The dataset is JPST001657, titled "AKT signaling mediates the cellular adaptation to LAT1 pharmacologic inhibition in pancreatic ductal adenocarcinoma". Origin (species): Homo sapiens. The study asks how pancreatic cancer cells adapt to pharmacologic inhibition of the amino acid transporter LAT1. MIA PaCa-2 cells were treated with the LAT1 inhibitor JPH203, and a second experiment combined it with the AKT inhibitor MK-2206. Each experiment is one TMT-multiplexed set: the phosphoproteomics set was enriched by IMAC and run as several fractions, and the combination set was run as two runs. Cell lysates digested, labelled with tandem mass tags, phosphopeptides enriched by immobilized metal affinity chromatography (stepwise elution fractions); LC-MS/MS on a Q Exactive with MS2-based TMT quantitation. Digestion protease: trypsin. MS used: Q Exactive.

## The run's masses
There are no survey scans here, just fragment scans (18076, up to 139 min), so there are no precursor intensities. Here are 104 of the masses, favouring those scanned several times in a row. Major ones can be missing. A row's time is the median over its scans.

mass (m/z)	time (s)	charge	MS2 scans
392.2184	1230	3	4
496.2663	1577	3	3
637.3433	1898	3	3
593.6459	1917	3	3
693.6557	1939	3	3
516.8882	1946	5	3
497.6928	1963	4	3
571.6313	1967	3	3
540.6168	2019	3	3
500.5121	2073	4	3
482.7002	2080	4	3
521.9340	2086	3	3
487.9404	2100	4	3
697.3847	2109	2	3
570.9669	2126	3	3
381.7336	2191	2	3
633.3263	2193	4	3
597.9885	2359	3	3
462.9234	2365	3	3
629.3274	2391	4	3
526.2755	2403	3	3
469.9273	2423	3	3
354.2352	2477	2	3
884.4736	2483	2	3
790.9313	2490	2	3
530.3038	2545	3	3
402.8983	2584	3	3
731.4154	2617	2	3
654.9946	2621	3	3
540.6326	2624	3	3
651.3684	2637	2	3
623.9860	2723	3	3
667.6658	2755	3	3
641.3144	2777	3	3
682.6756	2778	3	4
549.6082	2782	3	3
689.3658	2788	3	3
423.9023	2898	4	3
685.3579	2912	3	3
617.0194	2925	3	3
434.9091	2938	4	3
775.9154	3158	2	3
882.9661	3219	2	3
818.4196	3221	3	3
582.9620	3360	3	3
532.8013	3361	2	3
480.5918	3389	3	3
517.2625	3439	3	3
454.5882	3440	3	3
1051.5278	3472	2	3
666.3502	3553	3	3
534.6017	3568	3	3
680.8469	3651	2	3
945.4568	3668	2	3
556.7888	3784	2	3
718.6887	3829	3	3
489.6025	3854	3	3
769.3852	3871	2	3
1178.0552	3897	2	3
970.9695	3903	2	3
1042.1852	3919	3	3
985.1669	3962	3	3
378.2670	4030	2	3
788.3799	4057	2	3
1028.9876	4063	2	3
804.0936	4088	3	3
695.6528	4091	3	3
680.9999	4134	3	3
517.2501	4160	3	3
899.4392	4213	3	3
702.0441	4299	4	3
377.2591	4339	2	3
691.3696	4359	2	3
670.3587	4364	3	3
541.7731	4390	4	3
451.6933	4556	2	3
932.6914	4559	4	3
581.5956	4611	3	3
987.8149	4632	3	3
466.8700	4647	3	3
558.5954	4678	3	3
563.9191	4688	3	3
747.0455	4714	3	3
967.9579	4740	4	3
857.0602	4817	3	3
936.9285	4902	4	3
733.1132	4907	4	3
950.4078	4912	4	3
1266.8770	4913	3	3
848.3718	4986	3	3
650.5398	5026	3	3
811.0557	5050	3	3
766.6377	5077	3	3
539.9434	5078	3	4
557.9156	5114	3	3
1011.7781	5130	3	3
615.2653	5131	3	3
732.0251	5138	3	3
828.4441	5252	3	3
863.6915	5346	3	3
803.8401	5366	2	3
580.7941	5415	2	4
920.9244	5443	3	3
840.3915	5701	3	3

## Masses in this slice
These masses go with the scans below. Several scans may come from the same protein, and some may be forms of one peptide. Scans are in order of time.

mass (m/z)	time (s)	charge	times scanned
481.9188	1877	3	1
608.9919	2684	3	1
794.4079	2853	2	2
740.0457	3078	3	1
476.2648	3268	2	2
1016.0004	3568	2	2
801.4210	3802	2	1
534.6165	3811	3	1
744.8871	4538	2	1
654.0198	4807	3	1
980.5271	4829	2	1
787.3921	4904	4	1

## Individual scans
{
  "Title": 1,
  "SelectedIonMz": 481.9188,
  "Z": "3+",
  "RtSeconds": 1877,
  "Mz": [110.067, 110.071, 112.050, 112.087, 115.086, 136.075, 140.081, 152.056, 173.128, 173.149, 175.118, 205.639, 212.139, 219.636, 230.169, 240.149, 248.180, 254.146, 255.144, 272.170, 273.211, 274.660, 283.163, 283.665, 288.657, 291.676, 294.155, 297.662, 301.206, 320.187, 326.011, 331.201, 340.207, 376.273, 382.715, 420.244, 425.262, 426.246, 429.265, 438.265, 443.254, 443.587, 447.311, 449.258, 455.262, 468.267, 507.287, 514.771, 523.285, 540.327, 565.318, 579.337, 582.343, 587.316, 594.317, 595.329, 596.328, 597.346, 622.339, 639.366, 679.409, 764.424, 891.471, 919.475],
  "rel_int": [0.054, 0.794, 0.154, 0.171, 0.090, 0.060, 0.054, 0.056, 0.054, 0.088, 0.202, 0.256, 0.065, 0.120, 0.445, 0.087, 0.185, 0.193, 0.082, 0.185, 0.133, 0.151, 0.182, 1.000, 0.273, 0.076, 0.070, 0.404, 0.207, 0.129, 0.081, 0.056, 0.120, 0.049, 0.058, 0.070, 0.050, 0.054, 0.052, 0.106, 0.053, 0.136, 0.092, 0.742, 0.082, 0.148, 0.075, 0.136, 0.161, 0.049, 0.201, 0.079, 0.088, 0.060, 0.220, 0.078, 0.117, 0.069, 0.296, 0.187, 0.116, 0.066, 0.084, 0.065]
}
Assigned peaks: [(175.118, "y1 +R"), (272.170, "y2 +P"), (582.343, "y5 +PGR"), (291.676, "y5^2+"), (639.366, "y6 +G"), (320.187, "y6^2+"), (420.244, "y8^2+ +SL"), (301.206, "b1 +[TMT6plex]-A"), (438.265, "b2 +H"), (219.636, "b2^2+"), (255.144, "y2-17"), (468.267, "y4-17"), (565.318, "y5-17"), (283.163, "y5-17^2+"), (622.339, "y6-17"), (523.285, "y10-98^2+"), (507.287, "b3-98"), (254.146, "b3-98^2+"), (594.317, "b4-98"), (297.662, "b4-98^2+"), (764.424, "b6-98"), (382.715, "b6-98^2+"), (273.211, "a1"), (449.258, "precursor-98^3+"), (110.071, "imm. H"), (112.087, "imm. R-17"), (230.169, "tag ion")]
Likeliest peptide: [TMT6plex]-AHS[Phospho]SLGPGRPR, 95%
Protein: Phosphatidylinositol polyphosphate 5-phosphatase type IV (INPP5E, Q9NRR6)

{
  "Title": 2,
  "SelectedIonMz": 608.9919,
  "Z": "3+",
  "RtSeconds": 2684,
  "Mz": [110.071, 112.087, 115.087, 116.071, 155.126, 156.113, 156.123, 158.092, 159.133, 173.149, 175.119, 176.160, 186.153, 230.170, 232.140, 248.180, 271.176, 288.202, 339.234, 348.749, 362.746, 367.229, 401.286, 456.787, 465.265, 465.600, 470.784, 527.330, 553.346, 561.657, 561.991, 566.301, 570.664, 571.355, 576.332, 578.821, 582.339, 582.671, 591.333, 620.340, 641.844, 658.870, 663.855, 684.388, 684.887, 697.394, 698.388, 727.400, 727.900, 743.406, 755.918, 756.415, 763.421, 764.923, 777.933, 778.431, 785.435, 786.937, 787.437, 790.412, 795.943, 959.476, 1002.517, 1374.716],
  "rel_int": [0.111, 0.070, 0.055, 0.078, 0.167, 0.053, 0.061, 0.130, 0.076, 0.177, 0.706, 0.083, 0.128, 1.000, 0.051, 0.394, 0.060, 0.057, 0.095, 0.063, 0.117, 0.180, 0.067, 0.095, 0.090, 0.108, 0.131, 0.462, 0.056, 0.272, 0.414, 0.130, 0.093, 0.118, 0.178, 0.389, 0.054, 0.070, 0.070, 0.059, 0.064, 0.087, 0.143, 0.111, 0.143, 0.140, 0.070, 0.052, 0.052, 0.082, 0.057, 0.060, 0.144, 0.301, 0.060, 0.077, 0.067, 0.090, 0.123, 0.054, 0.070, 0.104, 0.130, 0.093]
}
Assigned peaks: [(175.119, "y1 +R"), (288.202, "y2 +I"), (401.286, "y3 +L"), (367.229, "b1 +[TMT6plex]-H"), (362.746, "b2^2+ +K[TMT6plex]"), (470.784, "b4^2+ +SE"), (578.821, "b6^2+ +TD"), (158.092, "y1-17"), (271.176, "y2-17"), (571.355, "y5-98"), (787.437, "y7-98"), (620.340, "b7-98^2+"), (663.855, "b8-98^2+"), (339.234, "a1"), (576.332, "precursor-98^3+"), (110.071, "imm. H"), (112.087, "imm. R-17"), (230.170, "tag ion")]
Likeliest peptide: [TMT6plex]-HK[TMT6plex]SETDT[Phospho]SLIR, 80%; or [TMT6plex]-HK[TMT6plex]SETDTS[Phospho]LIR, 20%
These differ only in where the modification sits.
Protein: T-complex protein 1 subunit zeta (CCT6A, P40227)

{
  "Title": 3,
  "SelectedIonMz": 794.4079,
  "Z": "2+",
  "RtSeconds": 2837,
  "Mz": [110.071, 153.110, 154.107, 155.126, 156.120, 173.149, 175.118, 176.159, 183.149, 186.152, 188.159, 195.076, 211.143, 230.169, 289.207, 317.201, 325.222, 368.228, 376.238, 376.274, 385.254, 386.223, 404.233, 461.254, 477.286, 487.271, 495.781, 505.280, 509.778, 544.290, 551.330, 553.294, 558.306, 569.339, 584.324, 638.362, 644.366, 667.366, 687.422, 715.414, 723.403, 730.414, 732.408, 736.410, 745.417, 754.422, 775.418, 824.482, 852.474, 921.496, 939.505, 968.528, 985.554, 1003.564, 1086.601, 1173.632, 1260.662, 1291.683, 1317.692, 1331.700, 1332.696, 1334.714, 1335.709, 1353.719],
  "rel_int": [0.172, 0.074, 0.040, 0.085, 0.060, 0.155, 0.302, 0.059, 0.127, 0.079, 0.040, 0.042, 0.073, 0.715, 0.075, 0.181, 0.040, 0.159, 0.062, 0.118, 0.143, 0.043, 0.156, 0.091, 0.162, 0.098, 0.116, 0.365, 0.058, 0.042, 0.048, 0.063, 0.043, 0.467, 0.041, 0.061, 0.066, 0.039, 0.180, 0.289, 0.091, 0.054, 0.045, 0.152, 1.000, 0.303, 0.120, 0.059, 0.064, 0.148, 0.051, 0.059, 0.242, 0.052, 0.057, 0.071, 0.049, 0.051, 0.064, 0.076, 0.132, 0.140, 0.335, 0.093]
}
Assigned peaks: [(175.118, "y1 +R"), (385.254, "y3 +PI"), (569.339, "y5 +PS"), (317.201, "b1 +[TMT6plex]-S"), (404.233, "b2 +S"), (505.280, "b3 +T"), (715.414, "b5 +PL"), (852.474, "b6 +H"), (368.228, "y3-17"), (551.330, "y5-18"), (638.362, "y6-98"), (775.418, "y7-98"), (985.554, "y9-98"), (1086.601, "y10-98"), (1173.632, "y11-98"), (386.223, "b2-18"), (487.271, "b3-18"), (584.324, "b4-18"), (921.496, "b7-98"), (461.254, "b7-98^2+"), (509.778, "b8-98^2+"), (553.294, "b9-98^2+"), (289.207, "a1"), (376.238, "a2"), (477.286, "a3"), (687.422, "a5"), (824.482, "a6"), (745.417, "precursor-98^2+"), (183.149, "internal PL-28"), (211.143, "internal PL"), (110.071, "imm. H"), (230.169, "tag ion")]
Likeliest peptide: [TMT6plex]-SSTPLHS[Phospho]PSPIR, 95%
Protein: BAG family molecular chaperone regulator 3 (BAG3, O95817)

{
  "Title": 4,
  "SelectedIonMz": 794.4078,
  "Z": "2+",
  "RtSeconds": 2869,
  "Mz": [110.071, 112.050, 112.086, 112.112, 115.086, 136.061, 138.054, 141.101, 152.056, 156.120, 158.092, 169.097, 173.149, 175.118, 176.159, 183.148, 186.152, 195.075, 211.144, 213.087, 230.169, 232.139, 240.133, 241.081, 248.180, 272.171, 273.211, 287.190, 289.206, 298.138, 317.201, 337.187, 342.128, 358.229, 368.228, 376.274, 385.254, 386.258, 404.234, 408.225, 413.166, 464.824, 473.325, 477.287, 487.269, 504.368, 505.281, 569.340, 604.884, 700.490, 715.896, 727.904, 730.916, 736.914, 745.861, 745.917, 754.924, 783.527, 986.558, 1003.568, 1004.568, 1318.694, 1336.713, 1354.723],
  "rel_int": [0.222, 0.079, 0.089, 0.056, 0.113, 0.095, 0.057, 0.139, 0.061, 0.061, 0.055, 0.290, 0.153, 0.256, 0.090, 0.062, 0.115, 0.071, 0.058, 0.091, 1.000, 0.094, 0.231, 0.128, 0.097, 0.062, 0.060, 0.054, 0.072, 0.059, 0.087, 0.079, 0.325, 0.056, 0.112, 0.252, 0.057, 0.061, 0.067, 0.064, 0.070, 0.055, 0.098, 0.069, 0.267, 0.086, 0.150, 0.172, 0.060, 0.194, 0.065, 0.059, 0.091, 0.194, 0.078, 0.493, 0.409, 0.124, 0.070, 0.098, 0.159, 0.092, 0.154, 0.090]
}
The same precursor as scan 3. Shared peaks include scan 3's b1, b2, b3, y1, y3 and y5.
Assigned peaks: [(175.118, "y1 +R"), (385.254, "y3 +PI"), (569.340, "y5 +PS"), (317.201, "b1 +[TMT6plex]-S"), (404.234, "b2 +S"), (505.281, "b3 +T"), (158.092, "y1-17"), (368.228, "y3-17"), (487.269, "b3-18"), (289.206, "a1"), (477.287, "a3"), (110.071, "imm. H"), (112.086, "imm. R-17"), (230.169, "tag ion")]
Likeliest peptide: [TMT6plex]-SSTPLHS[Phospho]PSPIR, 70%; or [TMT6plex]-SST[Phospho]PLHSPSPIR, 25%
These differ only in where the modification sits.
Protein: BAG family molecular chaperone regulator 3 (BAG3, O95817)

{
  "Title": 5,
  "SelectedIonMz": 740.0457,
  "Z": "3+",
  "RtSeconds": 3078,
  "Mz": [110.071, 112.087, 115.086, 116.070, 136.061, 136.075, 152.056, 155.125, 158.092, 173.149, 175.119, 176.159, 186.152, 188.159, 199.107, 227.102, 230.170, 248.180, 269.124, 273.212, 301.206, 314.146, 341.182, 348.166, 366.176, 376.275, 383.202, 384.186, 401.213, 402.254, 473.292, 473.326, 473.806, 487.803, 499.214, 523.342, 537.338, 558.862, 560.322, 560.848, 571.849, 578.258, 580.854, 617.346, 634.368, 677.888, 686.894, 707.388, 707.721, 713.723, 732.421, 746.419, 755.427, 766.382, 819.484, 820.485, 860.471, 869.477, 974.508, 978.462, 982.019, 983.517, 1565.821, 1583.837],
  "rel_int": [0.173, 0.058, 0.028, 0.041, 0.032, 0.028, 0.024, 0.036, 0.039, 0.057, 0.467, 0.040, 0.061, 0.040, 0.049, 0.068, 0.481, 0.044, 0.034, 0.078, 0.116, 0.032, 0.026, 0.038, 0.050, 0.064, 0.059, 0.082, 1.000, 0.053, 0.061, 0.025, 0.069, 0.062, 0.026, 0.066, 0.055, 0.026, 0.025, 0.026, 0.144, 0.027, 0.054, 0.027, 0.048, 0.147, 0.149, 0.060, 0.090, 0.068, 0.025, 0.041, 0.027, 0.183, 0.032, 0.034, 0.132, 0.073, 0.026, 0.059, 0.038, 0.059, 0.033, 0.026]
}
Assigned peaks: [(175.119, "y1 +R"), (401.213, "y3 +PE"), (766.382, "y6 +HLD"), (978.462, "y8 +PD"), (301.206, "b1 +[TMT6plex]-A"), (402.254, "b2 +T"), (473.292, "b3 +A"), (560.322, "b4 +S"), (617.346, "b5 +G"), (487.803, "b6^2+ +K[TMT6plex]"), (537.338, "b7^2+ +V"), (158.092, "y1-17"), (383.202, "y3-18"), (384.186, "y3-17"), (499.214, "y4-17"), (571.849, "b8-98^2+"), (677.888, "b10-98^2+"), (746.419, "b11-98^2+"), (860.471, "b13-98^2+"), (273.212, "a1"), (707.388, "precursor-98^3+"), (199.107, "internal PE-28"), (227.102, "internal PE"), (366.176, "internal DHL"), (578.258, "internal PDHLD"), (110.071, "imm. H"), (112.087, "imm. R-17"), (230.170, "tag ion"), (707.721, "precursor-98^3+ M+1")]
Likeliest peptide: [TMT6plex]-ATASGK[TMT6plex]VS[Phospho]PDHLDPER, 99%
Protein: Zinc finger FYVE domain-containing protein 26 (ZFYVE26, Q68DK2)

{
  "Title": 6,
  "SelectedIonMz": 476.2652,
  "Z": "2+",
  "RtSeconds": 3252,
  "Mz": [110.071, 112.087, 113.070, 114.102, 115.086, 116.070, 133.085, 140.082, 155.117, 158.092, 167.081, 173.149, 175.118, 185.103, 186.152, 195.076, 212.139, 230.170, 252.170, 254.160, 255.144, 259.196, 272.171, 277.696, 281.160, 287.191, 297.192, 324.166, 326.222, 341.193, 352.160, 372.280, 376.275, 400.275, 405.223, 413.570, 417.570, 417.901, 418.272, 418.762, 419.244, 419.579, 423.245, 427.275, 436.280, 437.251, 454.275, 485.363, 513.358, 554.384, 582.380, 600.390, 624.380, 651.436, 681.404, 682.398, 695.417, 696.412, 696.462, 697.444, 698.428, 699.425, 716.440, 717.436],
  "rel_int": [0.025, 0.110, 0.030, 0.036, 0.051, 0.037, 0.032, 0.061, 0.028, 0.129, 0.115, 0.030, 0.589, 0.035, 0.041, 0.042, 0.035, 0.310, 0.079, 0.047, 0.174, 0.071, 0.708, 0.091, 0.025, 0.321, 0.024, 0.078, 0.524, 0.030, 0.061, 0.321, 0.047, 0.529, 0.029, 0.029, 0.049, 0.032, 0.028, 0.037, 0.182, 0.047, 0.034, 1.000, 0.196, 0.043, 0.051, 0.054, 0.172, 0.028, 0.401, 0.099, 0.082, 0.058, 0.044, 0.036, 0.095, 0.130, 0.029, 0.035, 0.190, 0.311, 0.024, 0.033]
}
Assigned peaks: -
Likeliest peptide: no reliable match

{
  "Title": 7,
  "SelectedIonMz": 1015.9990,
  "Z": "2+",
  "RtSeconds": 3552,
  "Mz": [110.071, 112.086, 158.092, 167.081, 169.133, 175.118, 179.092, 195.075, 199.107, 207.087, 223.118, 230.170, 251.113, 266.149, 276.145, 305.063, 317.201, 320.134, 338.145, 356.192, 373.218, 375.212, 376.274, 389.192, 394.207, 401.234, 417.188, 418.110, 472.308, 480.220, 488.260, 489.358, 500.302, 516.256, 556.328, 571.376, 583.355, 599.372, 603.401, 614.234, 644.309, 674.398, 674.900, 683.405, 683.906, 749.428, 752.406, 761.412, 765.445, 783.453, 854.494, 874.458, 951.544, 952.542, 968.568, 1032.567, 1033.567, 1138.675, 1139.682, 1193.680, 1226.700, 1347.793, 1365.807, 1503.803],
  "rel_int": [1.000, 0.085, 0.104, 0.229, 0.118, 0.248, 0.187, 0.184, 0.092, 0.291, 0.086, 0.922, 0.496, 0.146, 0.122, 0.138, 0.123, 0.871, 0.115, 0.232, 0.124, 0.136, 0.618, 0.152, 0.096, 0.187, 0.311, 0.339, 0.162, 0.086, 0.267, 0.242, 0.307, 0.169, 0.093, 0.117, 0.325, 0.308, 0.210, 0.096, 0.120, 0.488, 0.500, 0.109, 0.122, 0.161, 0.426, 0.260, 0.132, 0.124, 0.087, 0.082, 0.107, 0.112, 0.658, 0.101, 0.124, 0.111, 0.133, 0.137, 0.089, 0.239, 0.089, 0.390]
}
Assigned peaks: [(376.274, "y1 +K[TMT6plex]"), (489.358, "y2 +L"), (603.401, "y3 +N"), (1032.567, "y7"), (251.113, "b2 +[Acetyl]-AH"), (418.110, "b3 +S[Phospho]"), (614.234, "b5 +PV"), (968.568, "y7-64"), (1138.675, "y9-64"), (320.134, "b3-98"), (417.188, "b4-98"), (516.256, "b5-98"), (644.309, "b6-98"), (223.118, "a2"), (356.192, "internal QNL"), (110.071, "imm. H"), (230.170, "tag ion"), (1033.567, "y7 M+1"), (1139.682, "y9-64 M+1")]
Likeliest peptide: [Acetyl]-AHS[Phospho]PVQSGLPGM[Oxidation]QNLK[TMT6plex], 98%
Protein: Isoform A of Serine/threonine-protein kinase 24 (STK24, Q9Y6E0-2)

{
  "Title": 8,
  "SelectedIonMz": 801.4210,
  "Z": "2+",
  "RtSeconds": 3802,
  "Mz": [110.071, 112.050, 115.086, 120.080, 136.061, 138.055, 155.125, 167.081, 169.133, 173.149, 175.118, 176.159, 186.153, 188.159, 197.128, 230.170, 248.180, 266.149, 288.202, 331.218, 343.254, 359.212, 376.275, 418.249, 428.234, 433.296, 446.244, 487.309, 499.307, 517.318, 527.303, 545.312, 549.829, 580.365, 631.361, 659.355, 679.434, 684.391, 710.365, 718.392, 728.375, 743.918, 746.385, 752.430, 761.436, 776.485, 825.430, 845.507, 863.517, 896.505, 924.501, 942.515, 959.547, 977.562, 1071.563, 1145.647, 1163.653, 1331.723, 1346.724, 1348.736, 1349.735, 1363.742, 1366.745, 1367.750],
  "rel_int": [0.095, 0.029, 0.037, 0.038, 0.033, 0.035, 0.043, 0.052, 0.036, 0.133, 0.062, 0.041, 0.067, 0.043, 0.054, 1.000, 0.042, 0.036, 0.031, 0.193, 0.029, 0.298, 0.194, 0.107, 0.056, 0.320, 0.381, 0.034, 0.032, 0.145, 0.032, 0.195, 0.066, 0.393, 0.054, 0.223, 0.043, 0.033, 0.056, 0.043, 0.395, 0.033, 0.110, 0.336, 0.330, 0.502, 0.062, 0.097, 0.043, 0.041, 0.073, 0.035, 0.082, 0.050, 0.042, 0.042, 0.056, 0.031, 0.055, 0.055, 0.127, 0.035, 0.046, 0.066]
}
Assigned peaks: [(376.275, "y1 +K[TMT6plex]"), (433.296, "y2 +G"), (580.365, "y3 +F"), (679.434, "y4 +V"), (776.485, "y5 +P"), (359.212, "b1 +[TMT6plex]-E"), (446.244, "b2 +S"), (545.312, "b3 +V"), (659.355, "b4 +N"), (845.507, "y6-98"), (959.547, "y7-98"), (1145.647, "y9-98"), (428.234, "b2-18"), (527.303, "b3-18"), (728.375, "b5-98"), (825.430, "b6-98"), (924.501, "b7-98"), (1071.563, "b8-98"), (331.218, "a1"), (418.249, "a2"), (517.318, "a3"), (631.361, "a4"), (752.430, "precursor-98^2+"), (169.133, "internal PV-28"), (197.128, "internal PV"), (120.080, "imm. F"), (230.170, "tag ion")]
Likeliest peptide: [TMT6plex]-ESVNS[Phospho]PVFGK[TMT6plex], 99%
Protein: Ankyrin repeat domain-containing protein 26 (ANKRD26, Q9UPS8)

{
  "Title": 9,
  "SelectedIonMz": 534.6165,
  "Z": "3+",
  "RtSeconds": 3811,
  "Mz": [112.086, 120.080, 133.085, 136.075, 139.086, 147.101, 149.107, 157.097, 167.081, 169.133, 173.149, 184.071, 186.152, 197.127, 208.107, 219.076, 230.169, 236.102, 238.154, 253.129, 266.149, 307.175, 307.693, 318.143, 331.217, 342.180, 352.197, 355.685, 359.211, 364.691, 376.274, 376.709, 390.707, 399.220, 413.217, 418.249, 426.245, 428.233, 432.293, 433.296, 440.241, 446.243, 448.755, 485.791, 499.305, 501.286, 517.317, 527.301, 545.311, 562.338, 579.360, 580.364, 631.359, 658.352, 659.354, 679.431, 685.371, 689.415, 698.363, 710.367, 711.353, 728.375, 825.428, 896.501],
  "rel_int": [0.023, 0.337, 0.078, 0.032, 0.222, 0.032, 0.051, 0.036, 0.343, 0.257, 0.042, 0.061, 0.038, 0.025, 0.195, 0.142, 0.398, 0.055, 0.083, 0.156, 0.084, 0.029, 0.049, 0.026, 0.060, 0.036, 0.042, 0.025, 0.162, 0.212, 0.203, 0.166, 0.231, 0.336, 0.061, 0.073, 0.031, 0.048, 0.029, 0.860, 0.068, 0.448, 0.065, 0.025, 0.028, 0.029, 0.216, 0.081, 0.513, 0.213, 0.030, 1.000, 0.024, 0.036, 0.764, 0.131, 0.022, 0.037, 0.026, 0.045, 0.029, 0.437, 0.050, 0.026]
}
Same neutral mass as scan 8, in a different charge state and at about the same time. Shared peaks include that scan's b1, b2, b3, b4, y1, y2, y3 and y4.
Assigned peaks: [(376.274, "y1 +K[TMT6plex]"), (433.296, "y2 +G"), (580.364, "y3 +F"), (679.431, "y4 +V"), (359.211, "b1 +[TMT6plex]-E"), (446.243, "b2 +S"), (545.311, "b3 +V"), (659.354, "b4 +N"), (428.233, "b2-18"), (527.301, "b3-18"), (728.375, "b5-98"), (825.428, "b6-98"), (331.217, "a1"), (418.249, "a2"), (517.317, "a3"), (631.359, "a4"), (169.133, "internal PV-28"), (197.127, "internal PV"), (120.080, "imm. F"), (230.169, "tag ion")]
Likeliest peptide: [TMT6plex]-ESVNS[Phospho]PVFGK[TMT6plex], 99%
Protein: Ankyrin repeat domain-containing protein 26 (ANKRD26, Q9UPS8)

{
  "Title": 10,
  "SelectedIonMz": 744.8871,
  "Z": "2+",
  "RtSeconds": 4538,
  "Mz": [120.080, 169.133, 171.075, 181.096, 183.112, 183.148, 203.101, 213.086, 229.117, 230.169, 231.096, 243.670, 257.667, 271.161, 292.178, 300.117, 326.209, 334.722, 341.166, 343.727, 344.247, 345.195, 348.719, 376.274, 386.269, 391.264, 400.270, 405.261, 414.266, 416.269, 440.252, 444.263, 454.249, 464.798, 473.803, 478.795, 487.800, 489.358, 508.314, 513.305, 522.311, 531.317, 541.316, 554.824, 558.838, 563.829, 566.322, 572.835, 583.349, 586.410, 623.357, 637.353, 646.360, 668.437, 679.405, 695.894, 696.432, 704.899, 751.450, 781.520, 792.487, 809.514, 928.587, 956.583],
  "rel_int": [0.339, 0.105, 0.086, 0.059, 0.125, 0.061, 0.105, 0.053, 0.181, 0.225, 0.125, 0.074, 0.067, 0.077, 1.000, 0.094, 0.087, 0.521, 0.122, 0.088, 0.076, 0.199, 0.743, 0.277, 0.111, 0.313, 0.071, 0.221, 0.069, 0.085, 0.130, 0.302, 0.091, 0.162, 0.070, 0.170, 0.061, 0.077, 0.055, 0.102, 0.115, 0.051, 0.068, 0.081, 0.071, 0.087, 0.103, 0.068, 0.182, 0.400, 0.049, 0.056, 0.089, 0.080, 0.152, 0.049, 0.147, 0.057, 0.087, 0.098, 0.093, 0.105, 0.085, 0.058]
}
Assigned peaks: [(386.269, "b1 +[TMT6plex]-R"), (454.249, "b5^2+"), (229.117, "y2-18"), (583.349, "b3-98"), (696.432, "b4-98"), (809.514, "b5-98"), (405.261, "b5-98^2+"), (956.583, "b6-98"), (478.795, "b6-98^2+"), (522.311, "b7-98^2+"), (572.835, "b8-98^2+"), (637.353, "b9-98^2+"), (695.894, "precursor-98^2+"), (120.080, "imm. F"), (230.169, "tag ion")]
Likeliest peptide: [TMT6plex]-RQS[Phospho]ILFSTEV, 99%
Protein: Breakpoint cluster region protein (BCR, P11274)

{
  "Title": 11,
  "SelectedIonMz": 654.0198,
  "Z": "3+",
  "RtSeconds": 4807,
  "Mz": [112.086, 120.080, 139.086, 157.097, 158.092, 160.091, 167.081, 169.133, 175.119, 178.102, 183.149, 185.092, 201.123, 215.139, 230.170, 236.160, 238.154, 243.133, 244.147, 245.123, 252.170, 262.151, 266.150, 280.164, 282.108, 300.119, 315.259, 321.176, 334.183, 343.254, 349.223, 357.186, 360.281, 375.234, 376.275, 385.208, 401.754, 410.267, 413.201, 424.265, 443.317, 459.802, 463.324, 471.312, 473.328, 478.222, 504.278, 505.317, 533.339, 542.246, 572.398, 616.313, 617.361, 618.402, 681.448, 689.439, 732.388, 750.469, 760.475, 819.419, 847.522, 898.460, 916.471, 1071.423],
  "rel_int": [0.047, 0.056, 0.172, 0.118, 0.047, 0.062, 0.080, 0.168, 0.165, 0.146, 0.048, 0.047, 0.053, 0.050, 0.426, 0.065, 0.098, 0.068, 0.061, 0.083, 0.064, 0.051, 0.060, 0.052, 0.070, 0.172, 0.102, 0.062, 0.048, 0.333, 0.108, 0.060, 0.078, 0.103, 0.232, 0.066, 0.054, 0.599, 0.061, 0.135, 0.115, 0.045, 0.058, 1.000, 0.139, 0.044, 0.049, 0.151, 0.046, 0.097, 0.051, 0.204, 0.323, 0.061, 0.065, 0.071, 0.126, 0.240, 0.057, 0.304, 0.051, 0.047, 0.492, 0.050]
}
Assigned peaks: [(175.119, "y1 +R"), (262.151, "y2 +S"), (375.234, "y3 +I"), (504.278, "y4 +E"), (617.361, "y5 +I"), (732.388, "y6 +D"), (819.419, "y7 +S"), (916.471, "y8 +P"), (343.254, "b1 +[TMT6plex]-L"), (471.312, "b2 +Q"), (681.448, "b4 +PL"), (158.092, "y1-17"), (245.123, "y2-17"), (898.460, "y8-18"), (750.469, "b5-98"), (847.522, "b6-98"), (315.259, "a1"), (443.317, "a2"), (157.097, "internal PS-28"), (167.081, "internal PS-18"), (185.092, "internal PS"), (201.123, "internal IS"), (215.139, "internal IE-28"), (243.133, "internal IE"), (282.108, "internal PSD-18"), (300.119, "internal PSD"), (413.201, "internal PSDI"), (542.246, "internal PSDIE"), (112.086, "imm. R-17"), (230.170, "tag ion")]
Likeliest peptide: [TMT6plex]-LQPLS[Phospho]PVPSDIEISR, 99%
Protein: Monofunctional C1-tetrahydrofolate synthase, mitochondrial (MTHFD1L, Q6UB35)

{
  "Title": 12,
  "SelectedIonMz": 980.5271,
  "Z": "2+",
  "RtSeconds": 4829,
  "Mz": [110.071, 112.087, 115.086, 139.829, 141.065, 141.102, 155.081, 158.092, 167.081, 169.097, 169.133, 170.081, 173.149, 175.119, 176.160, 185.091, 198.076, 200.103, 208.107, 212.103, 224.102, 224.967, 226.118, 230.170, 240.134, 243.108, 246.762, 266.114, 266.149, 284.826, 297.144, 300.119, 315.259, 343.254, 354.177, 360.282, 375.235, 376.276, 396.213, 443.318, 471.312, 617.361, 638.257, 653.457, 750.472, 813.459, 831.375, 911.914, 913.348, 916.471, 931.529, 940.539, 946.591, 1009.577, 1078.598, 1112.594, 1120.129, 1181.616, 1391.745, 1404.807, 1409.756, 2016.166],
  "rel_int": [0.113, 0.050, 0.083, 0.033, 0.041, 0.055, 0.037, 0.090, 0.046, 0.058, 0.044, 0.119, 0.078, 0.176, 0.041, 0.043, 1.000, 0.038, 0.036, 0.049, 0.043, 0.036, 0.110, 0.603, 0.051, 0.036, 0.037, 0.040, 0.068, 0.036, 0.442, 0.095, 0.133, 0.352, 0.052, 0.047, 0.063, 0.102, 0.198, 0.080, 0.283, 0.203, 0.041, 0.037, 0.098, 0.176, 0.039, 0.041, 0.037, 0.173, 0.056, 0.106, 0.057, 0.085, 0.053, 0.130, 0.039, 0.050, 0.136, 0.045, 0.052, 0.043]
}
The same neutral mass as scan 11, in a different charge state and at about the same time. The peaks in common include scan 11's b1, b2, y1, y3, y5 and y8.
Assigned peaks: [(175.119, "y1 +R"), (375.235, "y3 +IS"), (617.361, "y5 +IE"), (916.471, "y8 +PSD"), (1112.594, "y10 +PV"), (343.254, "b1 +[TMT6plex]-L"), (471.312, "b2 +Q"), (158.092, "y1-17"), (1181.616, "y11-98"), (1391.745, "y13-98"), (750.472, "b5-98"), (946.591, "b7-98"), (315.259, "a1"), (443.318, "a2"), (931.529, "precursor-98^2+"), (300.119, "internal PSD"), (112.087, "imm. R-17"), (230.170, "tag ion")]
Likeliest peptide: [TMT6plex]-LQPLS[Phospho]PVPSDIEISR, 90%
Protein: Monofunctional C1-tetrahydrofolate synthase, mitochondrial (MTHFD1L, Q6UB35)

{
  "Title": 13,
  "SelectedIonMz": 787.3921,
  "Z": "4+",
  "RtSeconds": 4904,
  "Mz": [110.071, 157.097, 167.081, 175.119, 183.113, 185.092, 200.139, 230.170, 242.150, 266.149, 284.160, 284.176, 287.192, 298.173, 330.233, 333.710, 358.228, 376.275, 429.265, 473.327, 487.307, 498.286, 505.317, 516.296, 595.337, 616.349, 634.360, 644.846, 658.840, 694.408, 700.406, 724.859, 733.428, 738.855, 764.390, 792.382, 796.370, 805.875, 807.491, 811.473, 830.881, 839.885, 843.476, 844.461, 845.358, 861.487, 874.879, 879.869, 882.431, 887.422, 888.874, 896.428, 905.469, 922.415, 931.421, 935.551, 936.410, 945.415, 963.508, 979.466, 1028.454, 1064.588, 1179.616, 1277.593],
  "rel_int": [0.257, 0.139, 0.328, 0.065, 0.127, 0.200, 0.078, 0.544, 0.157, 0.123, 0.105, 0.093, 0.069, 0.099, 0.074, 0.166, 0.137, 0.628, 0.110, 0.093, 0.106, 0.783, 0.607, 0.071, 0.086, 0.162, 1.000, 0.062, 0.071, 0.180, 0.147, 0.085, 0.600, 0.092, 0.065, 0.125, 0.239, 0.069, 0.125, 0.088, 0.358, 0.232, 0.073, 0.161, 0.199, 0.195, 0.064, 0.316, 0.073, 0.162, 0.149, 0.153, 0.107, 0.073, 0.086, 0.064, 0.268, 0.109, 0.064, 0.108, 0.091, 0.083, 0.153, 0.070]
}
Assigned peaks: [(376.275, "y1 +K[TMT6plex]"), (505.317, "y2 +E"), (634.360, "y3 +E"), (733.428, "y4 +V"), (861.487, "y5 +Q"), (287.192, "b1 +[TMT6plex]-G"), (358.228, "b2 +A"), (429.265, "b3 +A"), (792.382, "b6 +S[Phospho]PV"), (905.469, "b7 +L"), (1277.593, "b10 +QED"), (845.358, "b13^2+ +HC[Carbamidomethyl]D"), (888.874, "b14^2+ +S"), (945.415, "b15^2+ +L"), (487.307, "y2-18"), (616.349, "y3-18"), (843.476, "y5-18"), (844.461, "y5-17"), (498.286, "b4-98"), (595.337, "b5-98"), (694.408, "b6-98"), (807.491, "b7-98"), (935.551, "b8-98"), (1064.588, "b9-98"), (1179.616, "b10-98"), (658.840, "b11-98^2+"), (738.855, "b12-98^2+"), (796.370, "b13-98^2+"), (839.885, "b14-98^2+"), (879.869, "b14-18^2+"), (896.428, "b15-98^2+"), (936.410, "b15-18^2+"), (1028.454, "b17-18^2+"), (330.233, "a2"), (764.390, "a6"), (157.097, "internal PS-28"), (167.081, "internal PS-18"), (185.092, "internal PS"), (242.150, "internal LQ"), (266.149, "internal PSV-18"), (284.160, "internal PSV"), (298.173, "internal SLP"), (110.071, "imm. H"), (230.170, "tag ion")]
Likeliest peptide: [TMT6plex]-GAAS[Phospho]PVLQEDHC[Carbamidomethyl]DSLPSVLQVEEK[TMT6plex], 99%
Protein: Junction-mediating and -regulatory protein (JMY, Q8N9B5)

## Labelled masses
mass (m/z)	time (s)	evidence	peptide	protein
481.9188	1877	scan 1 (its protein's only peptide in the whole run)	[TMT6plex]-AHS[Phospho]SLGPGRPR	INPP5E (rests on one peptide)
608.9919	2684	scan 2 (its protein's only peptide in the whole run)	[TMT6plex]-HK[TMT6plex]SETDT[Phospho]SLIR (site uncertain)	CCT6A (rests on one peptide)
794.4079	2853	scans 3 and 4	[TMT6plex]-SSTPLHS[Phospho]PSPIR	BAG3
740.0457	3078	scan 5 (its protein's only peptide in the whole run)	[TMT6plex]-ATASGK[TMT6plex]VS[Phospho]PDHLDPER	ZFYVE26 (rests on one peptide)
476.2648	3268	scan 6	unknown	-
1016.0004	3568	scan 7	[Acetyl]-AHS[Phospho]PVQSGLPGM[Oxidation]QNLK[TMT6plex]	STK24
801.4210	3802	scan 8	[TMT6plex]-ESVNS[Phospho]PVFGK[TMT6plex]	ANKRD26
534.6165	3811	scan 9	[TMT6plex]-ESVNS[Phospho]PVFGK[TMT6plex]	ANKRD26
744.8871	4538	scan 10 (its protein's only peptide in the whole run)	[TMT6plex]-RQS[Phospho]ILFSTEV	BCR (rests on one peptide)
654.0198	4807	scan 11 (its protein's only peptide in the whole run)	[TMT6plex]-LQPLS[Phospho]PVPSDIEISR	MTHFD1L (rests on one peptide)
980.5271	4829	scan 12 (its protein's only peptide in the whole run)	[TMT6plex]-LQPLS[Phospho]PVPSDIEISR	MTHFD1L (rests on one peptide)
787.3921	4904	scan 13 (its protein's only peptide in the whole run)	[TMT6plex]-GAAS[Phospho]PVLQEDHC[Carbamidomethyl]DSLPSVLQVEEK[TMT6plex]	JMY (rests on one peptide)